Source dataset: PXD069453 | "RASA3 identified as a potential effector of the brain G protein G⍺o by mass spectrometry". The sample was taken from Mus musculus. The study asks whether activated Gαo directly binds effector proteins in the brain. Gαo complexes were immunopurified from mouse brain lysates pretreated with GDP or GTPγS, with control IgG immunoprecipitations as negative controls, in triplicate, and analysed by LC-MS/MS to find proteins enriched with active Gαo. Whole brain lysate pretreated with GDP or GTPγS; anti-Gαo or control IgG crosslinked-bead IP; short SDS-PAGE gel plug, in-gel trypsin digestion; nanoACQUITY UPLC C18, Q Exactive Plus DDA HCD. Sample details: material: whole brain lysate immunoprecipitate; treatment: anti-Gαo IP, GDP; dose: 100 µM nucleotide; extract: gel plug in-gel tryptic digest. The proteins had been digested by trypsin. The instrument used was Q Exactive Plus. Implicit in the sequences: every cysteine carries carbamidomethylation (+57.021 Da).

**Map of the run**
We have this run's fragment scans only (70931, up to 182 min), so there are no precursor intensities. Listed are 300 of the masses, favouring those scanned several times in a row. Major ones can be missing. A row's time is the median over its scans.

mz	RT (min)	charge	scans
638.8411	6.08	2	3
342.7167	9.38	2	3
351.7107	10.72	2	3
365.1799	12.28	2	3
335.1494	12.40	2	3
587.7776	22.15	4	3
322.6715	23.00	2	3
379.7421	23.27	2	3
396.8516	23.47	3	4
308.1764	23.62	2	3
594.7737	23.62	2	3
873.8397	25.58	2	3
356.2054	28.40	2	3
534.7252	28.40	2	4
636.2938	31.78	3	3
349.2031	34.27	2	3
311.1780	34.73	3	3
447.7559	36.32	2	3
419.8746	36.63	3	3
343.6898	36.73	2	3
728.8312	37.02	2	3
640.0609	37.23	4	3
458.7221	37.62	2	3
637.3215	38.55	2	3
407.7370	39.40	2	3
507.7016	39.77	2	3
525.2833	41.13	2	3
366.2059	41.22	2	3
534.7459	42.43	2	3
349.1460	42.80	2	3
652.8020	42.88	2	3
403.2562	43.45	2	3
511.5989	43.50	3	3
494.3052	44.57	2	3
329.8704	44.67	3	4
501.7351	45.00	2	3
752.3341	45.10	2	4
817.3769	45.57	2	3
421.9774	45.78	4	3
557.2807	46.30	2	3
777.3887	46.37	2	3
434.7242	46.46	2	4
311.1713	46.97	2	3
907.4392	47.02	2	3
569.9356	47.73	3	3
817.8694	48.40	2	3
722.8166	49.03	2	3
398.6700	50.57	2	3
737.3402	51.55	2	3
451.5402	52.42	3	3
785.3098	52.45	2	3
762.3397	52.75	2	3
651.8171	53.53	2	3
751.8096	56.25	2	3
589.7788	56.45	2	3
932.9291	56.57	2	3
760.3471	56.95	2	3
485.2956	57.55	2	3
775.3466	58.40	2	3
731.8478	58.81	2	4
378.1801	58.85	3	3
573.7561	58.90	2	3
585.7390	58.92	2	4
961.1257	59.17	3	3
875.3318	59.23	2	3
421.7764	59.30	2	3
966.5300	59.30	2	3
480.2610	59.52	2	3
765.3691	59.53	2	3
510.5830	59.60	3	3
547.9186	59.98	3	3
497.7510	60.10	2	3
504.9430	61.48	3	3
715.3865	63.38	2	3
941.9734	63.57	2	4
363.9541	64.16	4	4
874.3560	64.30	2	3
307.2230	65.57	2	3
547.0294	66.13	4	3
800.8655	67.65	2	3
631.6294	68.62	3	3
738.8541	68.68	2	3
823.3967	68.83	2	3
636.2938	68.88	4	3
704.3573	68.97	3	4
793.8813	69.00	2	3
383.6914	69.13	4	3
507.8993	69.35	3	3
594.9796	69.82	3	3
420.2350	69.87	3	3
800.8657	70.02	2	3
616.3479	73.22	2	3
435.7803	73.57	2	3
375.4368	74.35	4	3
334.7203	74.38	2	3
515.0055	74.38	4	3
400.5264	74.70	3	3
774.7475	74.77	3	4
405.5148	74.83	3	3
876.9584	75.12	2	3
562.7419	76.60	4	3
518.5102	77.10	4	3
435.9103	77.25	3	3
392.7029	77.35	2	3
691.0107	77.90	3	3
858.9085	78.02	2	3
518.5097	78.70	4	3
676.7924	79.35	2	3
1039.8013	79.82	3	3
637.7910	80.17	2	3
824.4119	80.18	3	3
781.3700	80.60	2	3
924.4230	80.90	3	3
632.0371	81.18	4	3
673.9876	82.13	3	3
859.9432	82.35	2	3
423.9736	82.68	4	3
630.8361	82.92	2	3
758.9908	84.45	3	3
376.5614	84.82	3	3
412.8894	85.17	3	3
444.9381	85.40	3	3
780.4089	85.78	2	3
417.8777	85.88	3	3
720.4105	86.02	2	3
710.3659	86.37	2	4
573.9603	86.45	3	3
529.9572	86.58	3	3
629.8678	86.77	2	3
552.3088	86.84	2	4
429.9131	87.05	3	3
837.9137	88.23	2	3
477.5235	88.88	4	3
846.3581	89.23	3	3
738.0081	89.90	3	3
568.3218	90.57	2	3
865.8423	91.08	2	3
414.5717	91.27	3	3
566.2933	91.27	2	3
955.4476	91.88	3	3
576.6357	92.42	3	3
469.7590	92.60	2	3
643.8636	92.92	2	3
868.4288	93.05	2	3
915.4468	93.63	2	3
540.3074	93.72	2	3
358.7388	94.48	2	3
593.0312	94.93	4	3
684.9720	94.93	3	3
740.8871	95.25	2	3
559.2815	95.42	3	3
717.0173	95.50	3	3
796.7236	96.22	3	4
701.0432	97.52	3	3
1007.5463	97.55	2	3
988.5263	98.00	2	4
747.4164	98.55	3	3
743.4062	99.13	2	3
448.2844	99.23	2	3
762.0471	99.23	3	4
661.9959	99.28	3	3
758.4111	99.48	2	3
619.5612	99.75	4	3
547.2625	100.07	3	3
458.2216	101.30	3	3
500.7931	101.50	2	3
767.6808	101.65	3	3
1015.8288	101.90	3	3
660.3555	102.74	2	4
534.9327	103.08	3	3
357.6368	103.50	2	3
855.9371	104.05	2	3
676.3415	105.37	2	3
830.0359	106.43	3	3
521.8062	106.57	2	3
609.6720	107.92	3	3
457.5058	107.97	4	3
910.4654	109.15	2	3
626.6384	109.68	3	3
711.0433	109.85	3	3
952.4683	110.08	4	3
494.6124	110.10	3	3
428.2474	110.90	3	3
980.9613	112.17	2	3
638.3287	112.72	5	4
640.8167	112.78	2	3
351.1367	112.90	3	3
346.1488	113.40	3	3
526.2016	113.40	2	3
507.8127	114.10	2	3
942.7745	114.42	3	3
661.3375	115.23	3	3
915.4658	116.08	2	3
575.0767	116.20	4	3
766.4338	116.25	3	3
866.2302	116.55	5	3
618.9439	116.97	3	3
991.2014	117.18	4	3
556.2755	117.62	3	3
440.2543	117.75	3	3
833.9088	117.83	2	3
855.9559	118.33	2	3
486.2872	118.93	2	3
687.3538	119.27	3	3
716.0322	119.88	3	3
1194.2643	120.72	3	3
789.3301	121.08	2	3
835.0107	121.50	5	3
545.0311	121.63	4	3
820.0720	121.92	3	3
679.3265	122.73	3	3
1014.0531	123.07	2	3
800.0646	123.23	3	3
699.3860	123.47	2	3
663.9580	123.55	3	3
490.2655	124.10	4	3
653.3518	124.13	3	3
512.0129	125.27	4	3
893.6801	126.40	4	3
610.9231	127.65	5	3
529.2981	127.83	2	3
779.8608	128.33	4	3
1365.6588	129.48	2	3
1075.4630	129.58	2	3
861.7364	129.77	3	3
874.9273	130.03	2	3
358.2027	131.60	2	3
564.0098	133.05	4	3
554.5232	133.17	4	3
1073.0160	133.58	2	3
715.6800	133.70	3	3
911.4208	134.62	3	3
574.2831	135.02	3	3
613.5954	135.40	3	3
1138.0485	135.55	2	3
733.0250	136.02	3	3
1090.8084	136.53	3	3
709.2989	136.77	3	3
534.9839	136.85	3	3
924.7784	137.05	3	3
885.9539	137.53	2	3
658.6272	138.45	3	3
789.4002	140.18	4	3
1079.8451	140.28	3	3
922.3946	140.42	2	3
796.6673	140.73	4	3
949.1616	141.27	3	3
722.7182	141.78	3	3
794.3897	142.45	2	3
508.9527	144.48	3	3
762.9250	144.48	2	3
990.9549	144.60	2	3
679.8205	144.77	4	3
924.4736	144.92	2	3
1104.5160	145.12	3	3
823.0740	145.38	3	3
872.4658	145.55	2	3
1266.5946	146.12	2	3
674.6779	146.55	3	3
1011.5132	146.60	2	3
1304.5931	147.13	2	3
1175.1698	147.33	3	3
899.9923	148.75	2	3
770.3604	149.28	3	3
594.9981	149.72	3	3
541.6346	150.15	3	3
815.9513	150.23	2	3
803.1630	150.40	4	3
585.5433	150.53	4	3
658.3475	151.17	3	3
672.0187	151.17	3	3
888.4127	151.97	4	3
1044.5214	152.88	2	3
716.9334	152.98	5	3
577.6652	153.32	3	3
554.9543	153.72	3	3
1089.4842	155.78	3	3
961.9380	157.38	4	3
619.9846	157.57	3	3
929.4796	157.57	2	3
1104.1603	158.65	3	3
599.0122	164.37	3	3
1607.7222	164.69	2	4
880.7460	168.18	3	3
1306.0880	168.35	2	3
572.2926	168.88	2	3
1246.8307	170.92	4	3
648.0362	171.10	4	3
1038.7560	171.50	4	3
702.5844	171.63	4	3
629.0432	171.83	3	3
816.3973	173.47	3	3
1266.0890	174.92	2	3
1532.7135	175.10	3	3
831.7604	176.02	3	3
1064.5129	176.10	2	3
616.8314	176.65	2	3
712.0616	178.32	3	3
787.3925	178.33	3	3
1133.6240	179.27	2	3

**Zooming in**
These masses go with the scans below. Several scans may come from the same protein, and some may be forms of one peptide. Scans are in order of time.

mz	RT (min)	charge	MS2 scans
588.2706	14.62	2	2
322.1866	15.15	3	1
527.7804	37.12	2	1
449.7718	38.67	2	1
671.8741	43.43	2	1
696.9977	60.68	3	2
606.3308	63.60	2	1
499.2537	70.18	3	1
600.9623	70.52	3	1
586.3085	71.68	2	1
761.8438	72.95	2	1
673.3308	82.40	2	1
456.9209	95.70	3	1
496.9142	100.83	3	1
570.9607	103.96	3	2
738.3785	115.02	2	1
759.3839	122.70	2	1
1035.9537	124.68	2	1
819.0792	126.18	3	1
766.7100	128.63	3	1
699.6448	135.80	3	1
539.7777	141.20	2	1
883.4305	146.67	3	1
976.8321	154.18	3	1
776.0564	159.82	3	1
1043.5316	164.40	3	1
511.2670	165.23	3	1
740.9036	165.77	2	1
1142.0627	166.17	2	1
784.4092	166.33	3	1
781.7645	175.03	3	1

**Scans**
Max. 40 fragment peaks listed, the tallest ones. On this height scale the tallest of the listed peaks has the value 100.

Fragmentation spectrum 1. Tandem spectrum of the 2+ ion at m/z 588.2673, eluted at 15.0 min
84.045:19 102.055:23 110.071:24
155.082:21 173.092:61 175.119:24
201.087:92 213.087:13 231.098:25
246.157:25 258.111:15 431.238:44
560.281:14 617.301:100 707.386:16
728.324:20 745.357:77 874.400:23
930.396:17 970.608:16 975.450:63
Fragment ions: {"175.119": "y1+ +R", "431.238": "y3+ +QQ", "560.281": "y4+ +E", "617.301": "y5+ +G", "745.357": "y6+ +Q", "874.400": "y7+ +E", "975.450": "y8+ +T", "201.087": "b2+ +AE", "173.092": "a2+", "213.087": "int ET-H2O", "231.098": "int ET", "258.111": "int EQ", "84.045": "immonium E-H2O", "102.055": "immonium E"}
Putative peptide: AETEQGEQQR (secure, 99%)
Source protein: Plectin (Plec, Q9QXS1)

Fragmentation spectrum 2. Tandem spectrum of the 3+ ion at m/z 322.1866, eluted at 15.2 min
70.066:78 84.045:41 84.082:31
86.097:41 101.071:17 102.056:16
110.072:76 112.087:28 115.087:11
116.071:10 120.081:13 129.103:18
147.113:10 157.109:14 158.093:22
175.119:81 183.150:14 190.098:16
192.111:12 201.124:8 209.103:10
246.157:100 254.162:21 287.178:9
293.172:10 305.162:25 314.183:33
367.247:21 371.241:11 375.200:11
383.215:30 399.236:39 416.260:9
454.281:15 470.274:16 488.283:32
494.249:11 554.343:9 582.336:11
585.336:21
Fragment ions: {"175.119": "y1+ +R", "246.157": "y2+ +A", "383.215": "y3+ +H", "192.111": "y3++", "254.162": "b2+ +RP", "367.247": "b3+ +L", "454.281": "b4+ +S", "582.336": "b5+ +Q", "157.109": "y1-H2O+", "158.093": "y1-NH3+", "494.249": "y4-NH3+", "554.343": "a5+", "201.124": "int LS", "209.103": "int HA", "70.066": "immonium P", "84.045": "immonium Q-NH3", "86.097": "immonium L/I", "101.071": "immonium Q", "110.072": "immonium H", "112.087": "immonium R-NH3"}
Putative peptide: RPLSQHAR (secure, 99%)
Source protein: Kinesin-like protein KIF3B (Kif3b, Q61771)

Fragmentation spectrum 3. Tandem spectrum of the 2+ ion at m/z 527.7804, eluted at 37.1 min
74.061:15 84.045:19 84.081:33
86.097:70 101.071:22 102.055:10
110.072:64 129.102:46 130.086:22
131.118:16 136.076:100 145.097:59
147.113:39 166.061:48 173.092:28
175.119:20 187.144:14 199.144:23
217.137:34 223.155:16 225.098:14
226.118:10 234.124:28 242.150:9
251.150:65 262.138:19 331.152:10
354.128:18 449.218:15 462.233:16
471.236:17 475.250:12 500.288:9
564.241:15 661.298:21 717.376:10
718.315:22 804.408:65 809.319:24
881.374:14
Fragment ions: {"147.113": "y1+ +K", "262.138": "y2+ +D", "475.250": "y4+ +NV", "717.376": "y6+ +LE", "804.408": "y7+ +S", "471.236": "y8++ +H", "251.150": "b2+ +IH", "129.102": "y1-H2O+", "130.086": "y1-NH3+", "462.233": "y8-H2O++", "223.155": "a2+", "84.045": "immonium E-H2O", "84.081": "immonium K-NH3", "86.097": "immonium L/I", "102.055": "immonium E", "110.072": "immonium H"}
Putative peptide: IHSLENVDK (secure, 99%)
Source protein: Spectrin beta chain (Sptbn4, E9PX29)

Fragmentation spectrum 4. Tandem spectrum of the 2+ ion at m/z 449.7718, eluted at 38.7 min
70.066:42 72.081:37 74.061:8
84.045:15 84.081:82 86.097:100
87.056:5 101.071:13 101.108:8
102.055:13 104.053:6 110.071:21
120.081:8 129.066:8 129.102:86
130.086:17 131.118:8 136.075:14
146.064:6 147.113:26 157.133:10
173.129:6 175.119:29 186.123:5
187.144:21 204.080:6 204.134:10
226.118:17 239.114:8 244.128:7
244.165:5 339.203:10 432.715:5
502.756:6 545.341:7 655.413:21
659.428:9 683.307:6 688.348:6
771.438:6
Fragment ions: {"147.113": "y1+ +K", "204.134": "y2+ +G", "655.413": "y6+", "244.128": "b2+ +KD", "129.102": "y1-H2O+", "130.086": "y1-NH3+", "186.123": "y2-H2O+", "226.118": "b2-H2O+", "339.203": "b6-H2O++", "101.108": "a1+", "70.066": "immonium P", "84.045": "immonium Q-NH3", "84.081": "immonium K-NH3", "86.097": "immonium L/I", "101.071": "immonium Q"}
Putative peptide: KDPQLLGK (probable, 90%)
Source protein: G protein-regulated inducer of neurite outgrowth 1 (Gprin1, Q3UNH4)

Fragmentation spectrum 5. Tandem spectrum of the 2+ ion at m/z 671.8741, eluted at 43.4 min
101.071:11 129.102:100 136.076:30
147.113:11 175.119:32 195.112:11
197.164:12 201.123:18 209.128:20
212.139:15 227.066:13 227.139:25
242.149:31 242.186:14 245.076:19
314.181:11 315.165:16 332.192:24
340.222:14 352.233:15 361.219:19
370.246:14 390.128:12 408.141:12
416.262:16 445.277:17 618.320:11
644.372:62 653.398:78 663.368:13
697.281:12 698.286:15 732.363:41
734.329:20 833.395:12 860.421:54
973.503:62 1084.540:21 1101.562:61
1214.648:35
Fragment ions: {"175.119": "y1+ +R", "361.219": "y3+ +SV", "618.320": "y5+ +QE", "732.363": "y6+ +N", "860.421": "y7+ +Q", "973.503": "y8+ +L", "1101.562": "y9+ +Q", "1214.648": "y10+ +L", "242.186": "b2+ +KL", "370.246": "b3+ +Q", "1084.540": "y9-NH3+", "352.233": "b3-H2O+", "663.368": "precursor-NH3++", "101.071": "immonium Q"}
Putative peptide: KLQLQNQESVR (secure, 99%)
Source protein: a variant or close relative of SRC kinase signaling inhibitor 1 (Srcin1, Q9QWI6)

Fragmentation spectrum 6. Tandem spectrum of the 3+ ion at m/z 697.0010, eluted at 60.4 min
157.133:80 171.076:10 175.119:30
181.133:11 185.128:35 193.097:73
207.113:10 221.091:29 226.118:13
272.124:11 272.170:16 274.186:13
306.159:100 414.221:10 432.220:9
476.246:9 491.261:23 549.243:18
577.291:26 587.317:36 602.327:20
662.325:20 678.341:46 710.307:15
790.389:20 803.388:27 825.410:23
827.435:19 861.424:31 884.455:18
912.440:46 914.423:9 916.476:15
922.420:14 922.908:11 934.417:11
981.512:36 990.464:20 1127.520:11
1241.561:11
Fragment ions: {"175.119": "y1+ +R", "274.186": "y2+ +V", "587.317": "y5+ +PSE", "803.388": "y7+ +SE", "916.476": "y8+ +L", "221.091": "b2+ +GY", "577.291": "b5+ +LN[+0.9840]K", "193.097": "a2+"}
Putative peptide: GYLN[+0.9840]KDTHDQLSEPSEVR (uncertain, 50%) / GYLNKDTHDQ[+0.9840]LSEPSEVR (outside chance, 25%) / GYLNKDTHDQLSEPSEVR with an M+1 precursor (outside chance, 10%)
Source protein: Plectin (Plec, Q9QXS1)

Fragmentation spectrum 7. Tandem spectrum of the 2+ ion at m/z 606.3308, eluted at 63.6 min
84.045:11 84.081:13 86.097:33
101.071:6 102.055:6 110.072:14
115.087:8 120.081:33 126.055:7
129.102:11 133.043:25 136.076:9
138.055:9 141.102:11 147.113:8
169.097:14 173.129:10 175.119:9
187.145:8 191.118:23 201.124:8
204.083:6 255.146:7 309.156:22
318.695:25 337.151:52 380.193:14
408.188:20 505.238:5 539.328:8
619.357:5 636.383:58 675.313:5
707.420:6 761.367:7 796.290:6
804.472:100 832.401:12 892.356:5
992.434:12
Fragment ions: {"175.119": "y1+ +R", "539.328": "y5+", "636.383": "y6+ +P", "318.695": "y6++", "707.420": "y7+ +A", "804.472": "y8+ +P", "337.151": "b4+", "408.188": "b5+ +A", "505.238": "b6+ +P", "619.357": "y6-NH3+", "84.045": "a1+", "309.156": "a4+", "380.193": "a5+", "141.102": "int AP-CO", "169.097": "int AP", "101.071": "immonium Q"}
Putative peptide: [-17.0265]-QGAPAPAPPPAVR (secure, 98%)
Source protein: G protein-regulated inducer of neurite outgrowth 1 (Gprin1, Q3UNH4)

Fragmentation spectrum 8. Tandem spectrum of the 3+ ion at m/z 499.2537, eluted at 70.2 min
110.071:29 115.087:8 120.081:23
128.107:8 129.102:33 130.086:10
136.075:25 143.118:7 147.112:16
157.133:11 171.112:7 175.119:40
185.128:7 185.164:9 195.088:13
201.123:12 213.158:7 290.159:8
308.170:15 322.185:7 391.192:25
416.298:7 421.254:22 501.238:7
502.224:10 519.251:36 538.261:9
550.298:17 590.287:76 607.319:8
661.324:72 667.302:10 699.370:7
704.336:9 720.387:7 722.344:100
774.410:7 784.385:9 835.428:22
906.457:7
Fragment ions: {"175.119": "y1+ +R", "391.192": "y3+ +SE", "519.251": "y4+ +Q", "590.287": "y5+ +A", "661.324": "y6+ +A", "774.410": "y7+ +I", "195.088": "b2+ +HG", "308.170": "b3+ +L", "421.254": "b4+ +L", "550.298": "b5+ +E", "607.319": "b6+ +G", "722.344": "b7+ +D", "835.428": "b8+ +I", "906.457": "b9+ +A", "501.238": "y4-H2O+", "502.224": "y4-NH3+", "290.159": "b3-H2O+", "704.336": "b7-H2O+", "143.118": "int GL-CO", "157.133": "int IA-CO", "171.112": "int GL", "185.128": "int IA", "110.071": "immonium H"}
Putative peptide: HGLLEGDIAAQSER (secure, 99%)
Source protein: Spectrin beta chain (Sptbn4, E9PX29)

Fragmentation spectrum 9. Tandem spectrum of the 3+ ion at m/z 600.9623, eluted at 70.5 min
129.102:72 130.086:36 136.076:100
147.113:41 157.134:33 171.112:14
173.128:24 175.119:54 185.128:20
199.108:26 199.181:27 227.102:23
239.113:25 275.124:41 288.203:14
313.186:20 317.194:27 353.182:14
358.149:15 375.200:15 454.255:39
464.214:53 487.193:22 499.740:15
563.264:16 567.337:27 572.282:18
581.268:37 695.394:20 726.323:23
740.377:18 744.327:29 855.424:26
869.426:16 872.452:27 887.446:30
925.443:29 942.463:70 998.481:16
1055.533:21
Fragment ions: {"175.119": "y1+ +R", "317.194": "y3+ +AA", "454.255": "y4+ +H", "567.337": "y5+ +L", "695.394": "y6+ +Q", "855.424": "y7+ +C", "942.463": "y8+ +S", "1055.533": "y9+ +L", "239.113": "b2+ +HT", "581.268": "b6+", "744.327": "b7+ +Y", "563.264": "b6-H2O+", "726.323": "b7-H2O+", "136.076": "immonium Y"}
Putative peptide: HTEAAAYLSCQLHAAR with an M+2 precursor (secure, 99%)
Source protein: Coiled-coil domain containing 92B (Ccdc92b, Q5SUE3)

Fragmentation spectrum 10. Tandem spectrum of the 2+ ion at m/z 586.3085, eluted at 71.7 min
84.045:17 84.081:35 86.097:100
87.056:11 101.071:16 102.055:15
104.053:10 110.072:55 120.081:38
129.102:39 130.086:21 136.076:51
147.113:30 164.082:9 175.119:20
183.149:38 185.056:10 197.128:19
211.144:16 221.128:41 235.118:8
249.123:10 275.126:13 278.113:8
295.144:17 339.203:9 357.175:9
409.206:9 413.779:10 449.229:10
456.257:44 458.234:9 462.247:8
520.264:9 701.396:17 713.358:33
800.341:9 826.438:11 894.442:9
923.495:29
Fragment ions: {"175.119": "y1+ +R", "456.257": "y4+ +PPS", "713.358": "y6+ +QE", "826.438": "y7+ +I", "923.495": "y8+ +P", "462.247": "y8++", "249.123": "b2+ +TF", "221.128": "a2+", "339.203": "int PIQ", "84.045": "immonium E-H2O", "86.097": "immonium L/I", "101.071": "immonium Q", "102.055": "immonium E", "120.081": "immonium F"}
Putative peptide: TFPIQEPPSR (secure, 99%)
Source protein: Apical junction component 1 homolog (Ajm1, A2AJA9)

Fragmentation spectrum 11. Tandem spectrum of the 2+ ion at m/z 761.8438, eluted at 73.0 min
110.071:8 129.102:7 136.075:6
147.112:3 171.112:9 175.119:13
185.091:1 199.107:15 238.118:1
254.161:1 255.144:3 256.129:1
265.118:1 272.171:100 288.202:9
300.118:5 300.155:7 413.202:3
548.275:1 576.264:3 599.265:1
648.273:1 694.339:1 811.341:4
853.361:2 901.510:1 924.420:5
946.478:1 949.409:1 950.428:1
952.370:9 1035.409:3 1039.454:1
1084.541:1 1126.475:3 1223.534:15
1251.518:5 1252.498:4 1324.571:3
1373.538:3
Fragment ions: {"175.119": "y1+ +R", "272.171": "y2+ +P", "648.273": "y5+ +CTD", "811.341": "y6+ +Y", "924.420": "y7+ +L", "1039.454": "y8+ +D", "1126.475": "y9+ +S", "1223.534": "y10+ +P", "1324.571": "y11+ +T", "199.107": "b2+ +TP", "300.155": "b3+ +T", "599.265": "b6+ +PSD", "1251.518": "b11+", "254.161": "y2-H2O+", "255.144": "y2-NH3+", "694.339": "b7-H2O+", "171.112": "a2+", "185.091": "int PS", "300.118": "int PSD", "413.202": "int PSDL", "576.264": "int PSDLY", "136.075": "immonium Y"}
Putative peptide: TPTPSDLYCTDPR (secure, 99%)
Source protein: Apical junction component 1 homolog (Ajm1, A2AJA9)

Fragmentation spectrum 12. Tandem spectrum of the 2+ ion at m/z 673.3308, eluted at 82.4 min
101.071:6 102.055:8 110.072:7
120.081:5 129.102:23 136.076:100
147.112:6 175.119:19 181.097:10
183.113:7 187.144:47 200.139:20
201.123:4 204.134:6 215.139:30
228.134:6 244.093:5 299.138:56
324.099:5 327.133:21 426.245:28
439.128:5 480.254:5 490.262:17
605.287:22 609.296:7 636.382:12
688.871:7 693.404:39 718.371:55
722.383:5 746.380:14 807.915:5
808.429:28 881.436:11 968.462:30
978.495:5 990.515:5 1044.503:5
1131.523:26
Fragment ions: {"175.119": "y1+ +R", "426.245": "y4+ +PGP", "636.382": "y6+ +PL", "693.404": "y7+ +G", "808.429": "y8+ +D", "968.462": "y9+ +C", "1131.523": "y10+ +Y", "215.139": "b2+ +TL", "187.144": "a2+", "324.099": "int YC", "439.128": "int YCD", "136.076": "immonium Y"}
Putative peptide: TLYCDGPLPGPR (secure, 99%)
Source protein: Apical junction component 1 homolog (Ajm1, A2AJA9)

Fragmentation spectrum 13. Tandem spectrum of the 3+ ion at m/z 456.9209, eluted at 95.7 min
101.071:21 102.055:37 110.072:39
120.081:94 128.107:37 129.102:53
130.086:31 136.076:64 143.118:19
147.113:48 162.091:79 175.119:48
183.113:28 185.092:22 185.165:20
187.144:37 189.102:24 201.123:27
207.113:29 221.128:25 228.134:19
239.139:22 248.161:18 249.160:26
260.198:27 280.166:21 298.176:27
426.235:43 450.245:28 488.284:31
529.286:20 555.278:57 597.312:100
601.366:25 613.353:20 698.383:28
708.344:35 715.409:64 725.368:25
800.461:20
Fragment ions: {"147.113": "y1+ +K", "260.198": "y2+ +I", "488.284": "y4+ +NN", "601.366": "y5+ +L", "715.409": "y6+ +N", "185.092": "b2+ +PS", "298.176": "b3+ +L", "426.235": "b4+ +Q", "555.278": "b5+ +E", "129.102": "y1-H2O+", "130.086": "y1-NH3+", "698.383": "y6-NH3+", "280.166": "b3-H2O+", "101.071": "immonium Q", "102.055": "immonium E"}
Putative peptide: PSLQEVNLNNIK (secure, 99%)
Source protein: Tropomodulin-2 (Tmod2, Q9JKK7)

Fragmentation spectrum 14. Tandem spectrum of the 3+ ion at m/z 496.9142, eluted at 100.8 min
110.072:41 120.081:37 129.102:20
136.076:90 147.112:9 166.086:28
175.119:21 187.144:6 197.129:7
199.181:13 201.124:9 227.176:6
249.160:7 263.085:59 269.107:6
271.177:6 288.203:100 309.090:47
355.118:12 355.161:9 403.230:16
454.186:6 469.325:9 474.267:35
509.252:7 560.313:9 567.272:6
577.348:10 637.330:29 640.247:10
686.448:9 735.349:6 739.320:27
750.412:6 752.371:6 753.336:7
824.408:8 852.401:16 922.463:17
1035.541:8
Fragment ions: {"175.119": "y1+ +R", "288.203": "y2+ +L", "403.230": "y3+ +D", "474.267": "y4+ +A", "637.330": "y5+ +Y", "750.412": "y6+ +L", "922.463": "y8+ +GD", "1035.541": "y9+ +I", "454.186": "b4+", "567.272": "b5+ +I", "739.320": "b7+ +GD", "852.401": "b8+ +L", "271.177": "y2-NH3+", "129.102": "a2+", "824.408": "a8+", "355.118": "int GCH", "110.072": "immonium H", "136.076": "immonium Y"}
Putative peptide: VGCHIGDLYADLR (secure, 99%)
Source protein: Spectrin beta chain (Sptbn4, E9PX29)

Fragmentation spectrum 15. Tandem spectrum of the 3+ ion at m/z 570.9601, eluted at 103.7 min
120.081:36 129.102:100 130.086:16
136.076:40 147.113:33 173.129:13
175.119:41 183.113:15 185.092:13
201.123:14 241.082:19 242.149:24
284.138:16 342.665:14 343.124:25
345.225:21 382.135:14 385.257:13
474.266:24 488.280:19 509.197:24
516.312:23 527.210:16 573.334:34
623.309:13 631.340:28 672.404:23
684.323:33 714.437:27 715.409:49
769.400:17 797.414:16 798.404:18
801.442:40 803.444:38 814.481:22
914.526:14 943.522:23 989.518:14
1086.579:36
Compared with scan 13, the neutral mass is about 342.12 Da heavier. Shared peaks include that scan's y1+, y4+ and y6+. Moved by the same mass: scan 13's b2+ to 527.210 (b5+ here).
Fragment ions: {"147.113": "y1+ +K", "488.280": "y4+ +NNI", "715.409": "y6+ +NL", "814.481": "y7+ +V", "943.522": "y8+ +E", "343.124": "b3+ +[+42.0106]-AND", "527.210": "b5+ +PS", "129.102": "y1-H2O+", "130.086": "y1-NH3+", "509.197": "b5-H2O+"}
Putative peptide: [+42.0106]-ANDPSLQEVNLNNIK (probable, 85%)
Source protein: Tropomodulin-2 (Tmod2, Q9JKK7)

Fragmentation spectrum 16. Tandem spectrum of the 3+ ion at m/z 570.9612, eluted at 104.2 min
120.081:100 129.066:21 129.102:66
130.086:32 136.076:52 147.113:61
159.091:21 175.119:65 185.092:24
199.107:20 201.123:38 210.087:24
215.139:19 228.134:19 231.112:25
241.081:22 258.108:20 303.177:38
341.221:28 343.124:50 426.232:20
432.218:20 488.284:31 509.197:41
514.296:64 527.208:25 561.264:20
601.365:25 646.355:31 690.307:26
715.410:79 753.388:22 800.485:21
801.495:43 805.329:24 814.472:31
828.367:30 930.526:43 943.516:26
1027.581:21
The same precursor as scan 15. Shared peaks include scan 15's b3+, b5+, y1+, y4+, y6+, y7+ and y8+.
Fragment ions: {"147.113": "y1+ +K", "488.284": "y4+ +NNI", "601.365": "y5+ +L", "715.410": "y6+ +N", "814.472": "y7+ +V", "943.516": "y8+ +E", "343.124": "b3+ +[+42.0106]-AND", "527.208": "b5+ +PS", "129.102": "y1-H2O+", "130.086": "y1-NH3+", "210.087": "b2-H2O+", "509.197": "b5-H2O+", "426.232": "int PSLQ"}
Putative peptide: [+42.0106]-ANDPSLQEVNLNNIK (probable, 90%)
Source protein: Tropomodulin-2 (Tmod2, Q9JKK7)

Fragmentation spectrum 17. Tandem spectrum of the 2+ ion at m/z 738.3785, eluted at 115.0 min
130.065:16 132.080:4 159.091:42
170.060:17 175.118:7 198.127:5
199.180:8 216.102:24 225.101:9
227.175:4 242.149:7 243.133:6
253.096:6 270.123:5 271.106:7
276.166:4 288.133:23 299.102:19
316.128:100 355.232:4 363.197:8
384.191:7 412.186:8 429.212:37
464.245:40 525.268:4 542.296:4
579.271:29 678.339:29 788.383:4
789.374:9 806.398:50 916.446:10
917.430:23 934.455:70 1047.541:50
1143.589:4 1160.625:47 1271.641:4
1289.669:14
Fragment ions: {"175.118": "y1+ +R", "276.166": "y2+ +T", "363.197": "y3+ +S", "464.245": "y4+ +T", "579.271": "y5+ +D", "678.339": "y6+ +V", "806.398": "y7+ +Q", "934.455": "y8+ +Q", "1047.541": "y9+ +L", "1160.625": "y10+ +L", "1289.669": "y11+ +E", "316.128": "b2+ +WE", "429.212": "b3+ +L", "542.296": "b4+ +L", "788.383": "y7-H2O+", "789.374": "y7-NH3+", "916.446": "y8-H2O+", "917.430": "y8-NH3+", "1143.589": "y10-NH3+", "288.133": "a2+", "199.180": "int LL-CO", "227.175": "int LL", "242.149": "int LQ", "243.133": "int EL", "355.232": "int LLQ", "159.091": "immonium W"}
Putative peptide: WELLQQVDTSTR (secure, 99%)
Source protein: Keratin, type II cytoskeletal 1 (KRT1, P04264, Homo sapiens) (or a close relative), a common contaminant

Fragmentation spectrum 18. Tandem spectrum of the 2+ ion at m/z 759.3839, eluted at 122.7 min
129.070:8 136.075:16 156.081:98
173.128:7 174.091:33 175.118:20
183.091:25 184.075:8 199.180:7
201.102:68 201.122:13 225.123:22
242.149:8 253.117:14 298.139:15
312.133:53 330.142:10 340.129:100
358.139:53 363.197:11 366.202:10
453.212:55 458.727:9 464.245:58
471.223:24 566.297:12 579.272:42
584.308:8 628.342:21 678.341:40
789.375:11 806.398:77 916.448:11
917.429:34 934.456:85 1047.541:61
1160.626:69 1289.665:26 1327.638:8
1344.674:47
Relative to scan 17, this peptide measures about 42.01 Da heavier. The peaks in common include scan 17's y4+, y5+, y6+, y7+, y8+, y9+, y10+ and y11+. Shifted by that mass: scan 17's b2+ to 358.139, b3+ to 471.223, b4+ to 584.308.
Fragment ions: {"175.118": "y1+ +R", "363.197": "y3+ +ST", "464.245": "y4+ +T", "579.272": "y5+ +D", "678.341": "y6+ +V", "806.398": "y7+ +Q", "934.456": "y8+ +Q", "1047.541": "y9+ +L", "1160.626": "y10+ +L", "1289.665": "y11+ +E", "358.139": "b2+ +[+42.0106]-WE", "471.223": "b3+ +L", "584.308": "b4+ +L", "789.375": "y7-NH3+", "916.448": "y8-H2O+", "917.429": "y8-NH3+", "458.727": "y8-H2O++", "340.129": "b2-H2O+", "453.212": "b3-H2O+", "566.297": "b4-H2O+", "201.102": "a1+", "330.142": "a2+", "242.149": "int LQ"}
Putative peptide: [+42.0106]-WELLQQVDTSTR (probable, 85%)
Source protein: Keratin, type II cytoskeletal 1 (KRT1, P04264, Homo sapiens) (or a close relative), a common contaminant

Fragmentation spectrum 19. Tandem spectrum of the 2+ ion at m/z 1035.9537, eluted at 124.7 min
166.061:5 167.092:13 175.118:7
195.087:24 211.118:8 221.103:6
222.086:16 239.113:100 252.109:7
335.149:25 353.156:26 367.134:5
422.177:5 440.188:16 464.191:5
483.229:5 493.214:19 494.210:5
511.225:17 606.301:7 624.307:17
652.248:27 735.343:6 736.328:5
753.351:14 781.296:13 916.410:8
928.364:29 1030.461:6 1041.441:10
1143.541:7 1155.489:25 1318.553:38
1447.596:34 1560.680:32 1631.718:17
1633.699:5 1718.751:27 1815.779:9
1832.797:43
Fragment ions: {"175.118": "y1+ +R", "335.149": "y2+ +C", "464.191": "y3+ +E", "652.248": "y5+ +GM", "781.296": "y6+ +E", "928.364": "y7+ +F", "1041.441": "y8+ +I", "1155.489": "y9+ +N", "1318.553": "y10+ +Y", "1447.596": "y11+ +E", "1560.680": "y12+ +L", "1631.718": "y13+ +A", "1718.751": "y14+ +S", "1832.797": "y15+ +N", "239.113": "b2+ +TH", "353.156": "b3+ +N", "440.188": "b4+ +S", "511.225": "b5+ +A", "624.307": "b6+ +L", "753.351": "b7+ +E", "916.410": "b8+ +Y", "1030.461": "b9+ +N", "1143.541": "b10+ +I", "1815.779": "y15-NH3+", "221.103": "b2-H2O+", "422.177": "b4-H2O+", "493.214": "b5-H2O+", "606.301": "b6-H2O+", "735.343": "b7-H2O+", "736.328": "b7-NH3+", "211.118": "a2+", "483.229": "a5+", "252.109": "int HN"}
Putative peptide: THNSALEYNIFEGMECR (secure, 99%)
Source protein: Dihydropyrimidinase-related protein 2 (Dpysl2, O08553)

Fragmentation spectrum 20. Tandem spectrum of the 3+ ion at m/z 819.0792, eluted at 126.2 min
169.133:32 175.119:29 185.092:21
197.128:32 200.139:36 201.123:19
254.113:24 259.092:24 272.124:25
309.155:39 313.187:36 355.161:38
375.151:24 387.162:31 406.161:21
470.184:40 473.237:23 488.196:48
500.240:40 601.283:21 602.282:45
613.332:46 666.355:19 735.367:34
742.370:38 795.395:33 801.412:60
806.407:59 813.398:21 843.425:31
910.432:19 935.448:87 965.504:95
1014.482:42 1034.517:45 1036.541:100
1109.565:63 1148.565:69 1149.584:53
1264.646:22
Fragment ions: {"735.367": "y6+", "806.407": "y7+ +A", "935.448": "y8+ +E", "1034.517": "y9+ +V", "1148.565": "y10+ +N", "795.395": "y21+++", "200.139": "b2+ +AK", "801.412": "b7+", "1109.565": "b10+ +PPN", "813.398": "precursor-NH3+++", "309.155": "int PPN", "406.161": "int FEE", "473.237": "int PVFE", "602.282": "int PVFEE"}
Putative peptide: AKPVFEEPPNPTNVEASLQ[+0.9840]QMK (uncertain, 50%) / AKPVFEEPPNPTNVEASLQQ[+0.9840]MK (uncertain, 40%)
Same sequence; the site is what is uncertain.
Source protein: Tropomodulin-2 (Tmod2, Q9JKK7)

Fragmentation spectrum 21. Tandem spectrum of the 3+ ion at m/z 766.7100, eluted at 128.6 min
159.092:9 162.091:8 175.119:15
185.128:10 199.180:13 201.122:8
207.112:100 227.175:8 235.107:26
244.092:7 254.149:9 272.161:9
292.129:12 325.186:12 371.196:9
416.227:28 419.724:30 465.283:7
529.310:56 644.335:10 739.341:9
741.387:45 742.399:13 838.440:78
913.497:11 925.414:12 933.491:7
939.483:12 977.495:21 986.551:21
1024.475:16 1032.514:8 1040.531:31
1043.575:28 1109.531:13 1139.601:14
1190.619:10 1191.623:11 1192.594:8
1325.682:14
Fragment ions: {"175.119": "y1+ +R", "416.227": "y4+ +PGS", "529.310": "y5+ +I", "644.335": "y6+ +D", "741.387": "y7+ +P", "371.196": "y7++", "838.440": "y8+ +P", "419.724": "y8++", "939.483": "y9+ +T", "1040.531": "y10+ +T", "1139.601": "y11+ +V", "1325.682": "y12+ +W", "1032.514": "y20++", "235.107": "b2+ +SF", "292.129": "b3+ +G", "207.112": "a2+", "201.122": "int VT", "159.092": "immonium W"}
Putative peptide: SFGSGTELGHWVTTPPDIPGSR (secure, 99%)
Source protein: Mitochondrial outer membrane protein SLC25A46 (Slc25a46, Q9CQS4)

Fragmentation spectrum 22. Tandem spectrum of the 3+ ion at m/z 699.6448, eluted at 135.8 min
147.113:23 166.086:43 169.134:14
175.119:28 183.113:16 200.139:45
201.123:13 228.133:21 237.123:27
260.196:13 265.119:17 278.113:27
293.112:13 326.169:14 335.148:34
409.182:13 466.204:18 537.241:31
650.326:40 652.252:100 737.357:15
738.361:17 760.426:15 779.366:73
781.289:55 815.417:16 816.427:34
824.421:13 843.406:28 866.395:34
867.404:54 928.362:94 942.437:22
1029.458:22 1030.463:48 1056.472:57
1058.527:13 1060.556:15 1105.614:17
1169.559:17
Against scan 19, this peptide measures about 26.02 Da heavier. Recurring here: scan 19's y1+, y2+, y5+, y6+ and y7+. Shifted by that mass: that scan's b4+ to 466.204, b5+ to 537.241, b6+ to 650.326, b7+ to 779.366, b8+ to 942.437.
Fragment ions: {"175.119": "y1+ +R", "335.148": "y2+ +C", "652.252": "y5+ +GME", "781.289": "y6+ +E", "928.362": "y7+ +F", "466.204": "b4+", "537.241": "b5+ +A", "650.326": "b6+ +L", "779.366": "b7+ +E", "942.437": "b8+ +Y", "1056.472": "b9+ +N", "1169.559": "b10+ +I", "200.139": "int NI-CO", "228.133": "int NI", "265.119": "int EY-CO", "278.113": "int YN", "293.112": "int EY"}
Putative peptide: [+26.0157]-THNSALEYNIFEGMECR (favoured, 65%)
Source protein: Dihydropyrimidinase-related protein 2 (Dpysl2, O08553), if the peptide is right

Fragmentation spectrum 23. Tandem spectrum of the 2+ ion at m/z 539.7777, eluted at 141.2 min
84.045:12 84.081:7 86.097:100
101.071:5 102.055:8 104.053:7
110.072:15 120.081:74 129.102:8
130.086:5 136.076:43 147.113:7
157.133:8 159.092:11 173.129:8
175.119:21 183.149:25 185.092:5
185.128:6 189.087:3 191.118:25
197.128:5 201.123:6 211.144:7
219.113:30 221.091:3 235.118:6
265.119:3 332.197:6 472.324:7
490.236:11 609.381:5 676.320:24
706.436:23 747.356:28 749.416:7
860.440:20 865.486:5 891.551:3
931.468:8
Fragment ions: {"175.119": "y1+ +R", "490.236": "y3+ +WE", "676.320": "y4+ +W", "747.356": "y5+ +A", "860.440": "y6+ +L", "219.113": "b2+ +FA", "332.197": "b3+ +L", "191.118": "a2+", "157.133": "int AL-CO", "185.128": "int AL", "84.045": "immonium E-H2O", "86.097": "immonium L/I", "102.055": "immonium E", "120.081": "immonium F", "159.092": "immonium W"}
Putative peptide: FALAWWER (secure, 99%)
Source protein: SRC kinase signaling inhibitor 1 (Srcin1, Q9QWI6)

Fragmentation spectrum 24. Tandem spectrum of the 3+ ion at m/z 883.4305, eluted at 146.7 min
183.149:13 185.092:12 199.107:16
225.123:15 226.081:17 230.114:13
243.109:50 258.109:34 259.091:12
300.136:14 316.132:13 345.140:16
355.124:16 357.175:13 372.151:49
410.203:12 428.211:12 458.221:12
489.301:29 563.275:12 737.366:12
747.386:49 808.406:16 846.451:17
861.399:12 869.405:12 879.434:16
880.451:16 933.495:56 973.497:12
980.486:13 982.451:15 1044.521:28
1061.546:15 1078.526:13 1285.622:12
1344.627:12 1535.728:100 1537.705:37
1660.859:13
Fragment ions: {"1078.526": "y9+", "1535.728": "y13+", "243.109": "b2+ +NQ", "372.151": "b3+ +E", "1044.521": "y19-H2O++", "226.081": "b2-NH3+", "355.124": "b3-NH3+", "982.451": "b10-NH3+", "258.109": "int GAE", "345.140": "int SGAE", "357.175": "int QEV", "428.211": "int QEVA"}
Putative peptide: NQEVALSGAELPCTVESVEEAMKR with an M+1 precursor (uncertain, 60%)
Source protein: Spectrin beta chain (Sptbn4, E9PX29), if the peptide is right

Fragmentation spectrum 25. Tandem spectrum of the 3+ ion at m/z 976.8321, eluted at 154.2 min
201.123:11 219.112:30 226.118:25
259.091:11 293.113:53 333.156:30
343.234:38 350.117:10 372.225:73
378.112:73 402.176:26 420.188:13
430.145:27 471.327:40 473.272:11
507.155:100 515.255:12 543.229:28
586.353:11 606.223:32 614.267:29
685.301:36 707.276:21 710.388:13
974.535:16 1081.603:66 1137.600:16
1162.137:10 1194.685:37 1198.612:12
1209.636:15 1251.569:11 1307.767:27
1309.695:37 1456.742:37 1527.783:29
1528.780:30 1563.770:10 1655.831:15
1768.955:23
Fragment ions: {"343.234": "y3+ +PVK", "471.327": "y4+ +K", "974.535": "y8+", "1137.600": "y9+ +Y", "1309.695": "y11+ +TA", "1456.742": "y12+ +F", "1527.783": "y13+ +A", "1655.831": "y14+ +Q", "1198.612": "y21++", "219.112": "b2+ +FA", "333.156": "b3+ +N", "420.188": "b4+ +S", "402.176": "b4-H2O+", "515.255": "b5-H2O+", "1528.780": "y13+ isotope"}
Putative peptide: FANSLSGVQQQLQAFTAYCTLEKPVK (secure, 99%)
Source protein: Spectrin beta chain (Sptbn4, E9PX29)

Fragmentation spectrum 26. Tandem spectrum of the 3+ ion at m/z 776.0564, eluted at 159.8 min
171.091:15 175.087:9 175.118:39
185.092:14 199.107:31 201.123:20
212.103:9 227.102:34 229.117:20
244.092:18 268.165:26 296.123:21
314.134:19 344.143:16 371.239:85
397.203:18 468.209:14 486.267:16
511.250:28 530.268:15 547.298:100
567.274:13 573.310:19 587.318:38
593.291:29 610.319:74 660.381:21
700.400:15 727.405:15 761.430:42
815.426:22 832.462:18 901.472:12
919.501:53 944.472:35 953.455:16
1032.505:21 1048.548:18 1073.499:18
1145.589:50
Fragment ions: {"175.118": "y1+ +R", "547.298": "y5+", "660.381": "y6+ +L", "761.430": "y7+ +T", "832.462": "y8+ +A", "919.501": "y9+ +S", "1048.548": "y10+ +E", "1145.589": "y11+ +P", "268.165": "b2+ +[+26.0157]-QL", "397.203": "b3+ +E", "511.250": "b4+ +N", "610.319": "b5+ +V", "953.455": "b8+ +LDD", "530.268": "y5-NH3+", "593.291": "b5-NH3+", "199.107": "int PE-CO", "201.123": "int LD-CO", "227.102": "int PE", "229.117": "int LD", "244.092": "int EN", "296.123": "int PES-H2O", "314.134": "int PES", "344.143": "int LDD"}
Putative peptide: [+26.0157]-QLENVLDDLDPESATLPAGFR (probable, 90%)
Source protein: Tropomodulin-2 (Tmod2, Q9JKK7)

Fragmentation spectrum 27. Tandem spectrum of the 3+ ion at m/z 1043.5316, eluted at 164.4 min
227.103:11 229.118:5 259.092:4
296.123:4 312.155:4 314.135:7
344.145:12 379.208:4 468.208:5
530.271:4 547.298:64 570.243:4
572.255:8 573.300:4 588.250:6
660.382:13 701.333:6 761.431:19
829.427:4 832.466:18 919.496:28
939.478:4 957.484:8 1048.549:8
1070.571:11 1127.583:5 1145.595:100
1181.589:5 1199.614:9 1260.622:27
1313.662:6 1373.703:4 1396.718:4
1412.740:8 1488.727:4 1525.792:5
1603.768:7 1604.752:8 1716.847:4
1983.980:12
Against scan 26, this peptide measures about 802.43 Da heavier. Shared peaks include scan 26's y5+, y6+, y7+, y8+, y9+, y10+ and y11+. Shifted by that mass: that scan's b2+ to 1070.571 (b9+ here), b3+ to 1199.614 (b10+ here), b4+ to 1313.662 (b11+ here), b5+ to 1412.740 (b12+ here).
Fragment ions: {"379.208": "y3+ +GFR", "547.298": "y5+ +PA", "660.382": "y6+ +L", "761.431": "y7+ +T", "832.466": "y8+ +A", "919.496": "y9+ +S", "1048.549": "y10+ +E", "1145.595": "y11+ +P", "573.300": "y11++", "1260.622": "y12+ +D", "1373.703": "y13+ +L", "1488.727": "y14+ +D", "1603.768": "y15+ +D", "1716.847": "y16+ +L", "588.250": "b5+", "701.333": "b6+ +L", "829.427": "b7+ +K", "957.484": "b8+ +Q", "1070.571": "b9+ +L", "1199.614": "b10+ +E", "1313.662": "b11+ +N", "1412.740": "b12+ +V", "1525.792": "b13+ +L", "1983.980": "b17+", "530.271": "y5-NH3+", "1127.583": "y11-H2O+", "312.155": "b3-H2O+", "570.243": "b5-H2O+", "939.478": "b8-H2O+", "1181.589": "b10-H2O+", "227.103": "int PE", "229.118": "int LD", "259.092": "int EE", "296.123": "int PES-H2O", "314.135": "int PES", "344.145": "int LDD"}
Putative peptide: LSEEELKQLENVLDDLDPESATLPAGFR (probable, 90%)
Source protein: Tropomodulin-2 (Tmod2, Q9JKK7)

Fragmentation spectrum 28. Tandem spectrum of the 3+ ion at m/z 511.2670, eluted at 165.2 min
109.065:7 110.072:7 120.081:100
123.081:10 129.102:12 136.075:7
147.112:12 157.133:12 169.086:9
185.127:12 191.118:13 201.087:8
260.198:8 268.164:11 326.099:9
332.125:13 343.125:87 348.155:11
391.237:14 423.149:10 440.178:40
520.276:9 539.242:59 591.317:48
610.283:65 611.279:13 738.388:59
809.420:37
Fragment ions: {"147.112": "y1+ +K", "260.198": "y2+ +L", "391.237": "y3+ +M", "520.276": "y4+ +E", "591.317": "y5+ +A", "738.388": "y6+ +F", "809.420": "y7+ +A", "343.125": "b3+ +[+26.0157]-SND", "440.178": "b4+ +P", "539.242": "b5+ +V", "610.283": "b6+ +A", "129.102": "y1-H2O+", "326.099": "b3-NH3+", "423.149": "b4-NH3+", "157.133": "int AL-CO", "185.127": "int AL", "201.087": "int AE", "268.164": "int PVA", "332.125": "int AEM", "348.155": "int FAE", "120.081": "immonium F"}
Putative peptide: [+26.0157]-SNDPVALAFAEMLK (probable, 90%)
Source protein: Tropomodulin-2 (Tmod2, Q9JKK7)

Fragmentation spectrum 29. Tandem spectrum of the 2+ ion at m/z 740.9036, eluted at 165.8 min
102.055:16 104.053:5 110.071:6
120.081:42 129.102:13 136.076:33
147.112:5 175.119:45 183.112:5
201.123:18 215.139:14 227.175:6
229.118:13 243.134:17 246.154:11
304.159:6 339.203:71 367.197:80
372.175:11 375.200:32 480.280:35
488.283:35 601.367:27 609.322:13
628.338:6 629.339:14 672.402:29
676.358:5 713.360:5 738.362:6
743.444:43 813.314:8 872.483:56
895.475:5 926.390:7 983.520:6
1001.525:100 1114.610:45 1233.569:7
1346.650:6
Fragment ions: {"175.119": "y1+ +R", "304.159": "y2+ +E", "375.200": "y3+ +A", "488.283": "y4+ +L", "601.367": "y5+ +L", "672.402": "y6+ +A", "743.444": "y7+ +A", "872.483": "y8+ +E", "1001.525": "y9+ +E", "1114.610": "y10+ +L", "367.197": "b4+", "480.280": "b5+ +L", "609.322": "b6+ +E", "738.362": "b7+ +E", "983.520": "y9-H2O+", "339.203": "a4+", "215.139": "int LE-CO", "227.175": "int LL", "243.134": "int LE", "372.175": "int LEE", "102.055": "immonium E"}
Putative peptide: [-17.0265]-QAALLEEAALLAER (secure, 99%)
Source protein: Spectrin beta chain (Sptbn4, E9PX29)

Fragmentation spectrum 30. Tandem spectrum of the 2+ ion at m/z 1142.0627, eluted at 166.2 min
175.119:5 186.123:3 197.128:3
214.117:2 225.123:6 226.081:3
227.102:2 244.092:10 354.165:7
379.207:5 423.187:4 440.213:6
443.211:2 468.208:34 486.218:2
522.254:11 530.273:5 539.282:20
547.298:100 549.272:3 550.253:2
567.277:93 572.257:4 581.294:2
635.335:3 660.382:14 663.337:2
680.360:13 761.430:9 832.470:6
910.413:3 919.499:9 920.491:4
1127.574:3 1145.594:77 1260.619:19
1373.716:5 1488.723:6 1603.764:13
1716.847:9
Against scan 26, the neutral mass is about 43.04 Da lighter. Recurring here: scan 26's y1+, y5+, y6+, y7+, y8+, y9+ and y11+. Moved by the same mass: that scan's b2+ to 225.123, b3+ to 354.165, b4+ to 468.208, b5+ to 567.277, b8+ to 910.413.
Fragment ions: {"175.119": "y1+ +R", "379.207": "y3+ +GF", "547.298": "y5+ +PA", "660.382": "y6+ +L", "761.430": "y7+ +T", "832.470": "y8+ +A", "919.499": "y9+ +S", "1145.594": "y11+ +PE", "1260.619": "y12+ +D", "1373.716": "y13+ +L", "1488.723": "y14+ +D", "1603.764": "y15+ +D", "1716.847": "y16+ +L", "225.123": "b2+ +[-17.0265]-QL", "354.165": "b3+ +E", "468.208": "b4+ +N", "567.277": "b5+ +V", "680.360": "b6+ +L", "910.413": "b8+ +DD", "530.273": "y5-NH3+", "1127.574": "y11-H2O+", "549.272": "b5-H2O+", "550.253": "b5-NH3+", "663.337": "b6-NH3+", "197.128": "a2+", "440.213": "a4+", "539.282": "a5+", "186.123": "int NV-CO", "214.117": "int NV", "226.081": "int EN-H2O", "227.102": "int PE", "244.092": "int EN", "443.211": "int VLDD", "486.218": "int PESAT"}
Putative peptide: [-17.0265]-QLENVLDDLDPESATLPAGFR (secure, 99%)
Source protein: Tropomodulin-2 (Tmod2, Q9JKK7)

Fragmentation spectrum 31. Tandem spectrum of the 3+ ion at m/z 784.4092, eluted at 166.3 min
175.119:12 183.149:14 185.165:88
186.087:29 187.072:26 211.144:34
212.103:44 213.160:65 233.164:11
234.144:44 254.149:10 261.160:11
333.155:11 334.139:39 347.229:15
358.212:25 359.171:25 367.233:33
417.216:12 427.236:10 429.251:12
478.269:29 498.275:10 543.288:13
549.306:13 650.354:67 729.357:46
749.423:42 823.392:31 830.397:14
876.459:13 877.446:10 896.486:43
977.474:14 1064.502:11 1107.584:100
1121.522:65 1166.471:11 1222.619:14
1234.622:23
Fragment ions: {"234.144": "y2+ +SK", "347.229": "y3+ +L", "478.269": "y4+ +M", "549.306": "y5+ +A", "650.354": "y6+ +T", "749.423": "y7+ +V", "896.486": "y8+ +F", "1107.584": "y10+ +PN", "1222.619": "y11+ +D", "213.160": "b2+ +LV", "367.233": "b4-H2O+", "498.275": "b5-H2O+", "185.165": "a2+", "183.149": "int PL-CO", "186.087": "int AN", "187.072": "int AD", "211.144": "int PL", "212.103": "int PN", "233.164": "int LF-CO", "261.160": "int LF", "333.155": "int FAN", "358.212": "int PLF", "359.171": "int PNF", "417.216": "int TAML", "429.251": "int PLFA", "543.288": "int PLFAN"}
Putative peptide: LVATMPLFANADPNFVTAMLSK (probable, 90%)
Source protein: Potassium/sodium hyperpolarization-activated cyclic nucleotide-gated channel 1 (Hcn1, O88704)

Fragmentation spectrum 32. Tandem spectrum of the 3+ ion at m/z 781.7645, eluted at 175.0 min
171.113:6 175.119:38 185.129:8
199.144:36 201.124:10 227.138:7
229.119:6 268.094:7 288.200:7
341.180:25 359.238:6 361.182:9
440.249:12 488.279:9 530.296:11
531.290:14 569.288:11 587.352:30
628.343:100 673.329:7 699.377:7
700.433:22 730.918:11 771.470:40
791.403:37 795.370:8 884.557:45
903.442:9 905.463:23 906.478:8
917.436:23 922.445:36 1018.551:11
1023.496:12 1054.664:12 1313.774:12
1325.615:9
Fragment ions: {"175.119": "y1+ +R", "288.200": "y2+ +L", "359.238": "y3+ +A", "488.279": "y4+ +E", "587.352": "y5+ +V", "700.433": "y6+ +L", "771.470": "y7+ +A", "884.557": "y8+ +L", "1054.664": "y10+ +GI", "1313.774": "y13+ +TGT", "227.138": "b2+ +[+26.0157]-SL", "341.180": "b3+ +N", "440.249": "b4+ +V", "569.288": "b5+ +E", "917.436": "b8+ +SNF", "199.144": "a2+", "171.113": "int GI", "185.129": "int LA", "201.124": "int VE-CO", "229.119": "int VE"}
Putative peptide: [+26.0157]-SLNVESNFITGTGILALVEALR (favoured, 80%)
Source protein: Tropomodulin-2 (Tmod2, Q9JKK7), if the peptide is right

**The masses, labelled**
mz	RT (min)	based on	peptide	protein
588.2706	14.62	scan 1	AETEQGEQQR	Plec
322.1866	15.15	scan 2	RPLSQHAR	Kif3b
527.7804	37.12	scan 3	IHSLENVDK	Sptbn4
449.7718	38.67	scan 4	KDPQLLGK	Gprin1
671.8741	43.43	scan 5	KLQLQNQESVR	a variant or close relative of Srcin1
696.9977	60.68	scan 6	GYLN[+0.9840]KDTHDQLSEPSEVR (modification uncertain)	Plec
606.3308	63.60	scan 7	[-17.0265]-QGAPAPAPPPAVR	Gprin1
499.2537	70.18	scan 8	HGLLEGDIAAQSER	Sptbn4
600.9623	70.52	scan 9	HTEAAAYLSCQLHAAR with an M+2 precursor	Ccdc92b
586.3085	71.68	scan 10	TFPIQEPPSR	Ajm1
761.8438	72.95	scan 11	TPTPSDLYCTDPR	Ajm1
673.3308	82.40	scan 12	TLYCDGPLPGPR	Ajm1
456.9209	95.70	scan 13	PSLQEVNLNNIK	Tmod2
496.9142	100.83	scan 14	VGCHIGDLYADLR	Sptbn4
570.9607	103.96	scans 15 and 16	[+42.0106]-ANDPSLQEVNLNNIK	Tmod2
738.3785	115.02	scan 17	WELLQQVDTSTR	KRT1 of Homo sapiens (or a close relative), a contaminant
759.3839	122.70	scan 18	[+42.0106]-WELLQQVDTSTR	KRT1 of Homo sapiens (or a close relative), a contaminant
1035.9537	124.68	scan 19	THNSALEYNIFEGMECR	Dpysl2
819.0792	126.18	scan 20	AKPVFEEPPNPTNVEASLQ[+0.9840]QMK (site uncertain)	Tmod2
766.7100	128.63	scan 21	SFGSGTELGHWVTTPPDIPGSR	Slc25a46
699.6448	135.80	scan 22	[+26.0157]-THNSALEYNIFEGMECR (uncertain)	Dpysl2, if the peptide is right
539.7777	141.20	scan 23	FALAWWER	Srcin1
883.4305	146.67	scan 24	NQEVALSGAELPCTVESVEEAMKR with an M+1 precursor (uncertain)	Sptbn4, if the peptide is right
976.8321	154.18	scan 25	FANSLSGVQQQLQAFTAYCTLEKPVK	Sptbn4
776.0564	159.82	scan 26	[+26.0157]-QLENVLDDLDPESATLPAGFR	Tmod2
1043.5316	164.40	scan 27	LSEEELKQLENVLDDLDPESATLPAGFR	Tmod2
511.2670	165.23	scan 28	[+26.0157]-SNDPVALAFAEMLK	Tmod2
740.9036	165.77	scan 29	[-17.0265]-QAALLEEAALLAER	Sptbn4
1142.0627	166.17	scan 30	[-17.0265]-QLENVLDDLDPESATLPAGFR	Tmod2
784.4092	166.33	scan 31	LVATMPLFANADPNFVTAMLSK	Hcn1
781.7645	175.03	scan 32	[+26.0157]-SLNVESNFITGTGILALVEALR (uncertain)	Tmod2, if the peptide is right

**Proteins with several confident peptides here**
- Scans 1 and 6: 2 peptides of Plectin (Plec, Q9QXS1). These scans cover residues 1865-1874 and 3971-3988 of its 4691 residues.
- Scans 3, 8, 14, 25 and 29: 5 peptides of Spectrin beta chain (Sptbn4, E9PX29). These scans cover residues 79-91, 118-126, 338-363, 578-591 and 1034-1047 of its 2561 residues. Scan 24 may belong here too.
- Scans 4 and 7: 2 peptides of G protein-regulated inducer of neurite outgrowth 1 (Gprin1, Q3UNH4). These scans cover residues 303-310 and 874-886 of its 932 residues.
- Scans 5 and 23: 2 peptides of SRC kinase signaling inhibitor 1 (Srcin1, Q9QWI6) or of its close relatives.
- Scans 10, 11 and 12: 3 peptides of Apical junction component 1 homolog (Ajm1, A2AJA9). These scans cover residues 238-262 and 333-342 of its 974 residues.
- Scans 13, 15, 16, 20, 26, 27, 28 and 30: 6 peptides of Tropomodulin-2 (Tmod2, Q9JKK7). These scans cover residues 24-51, 172-208 and 238-251 of its 351 residues. Scan 32 may belong here too.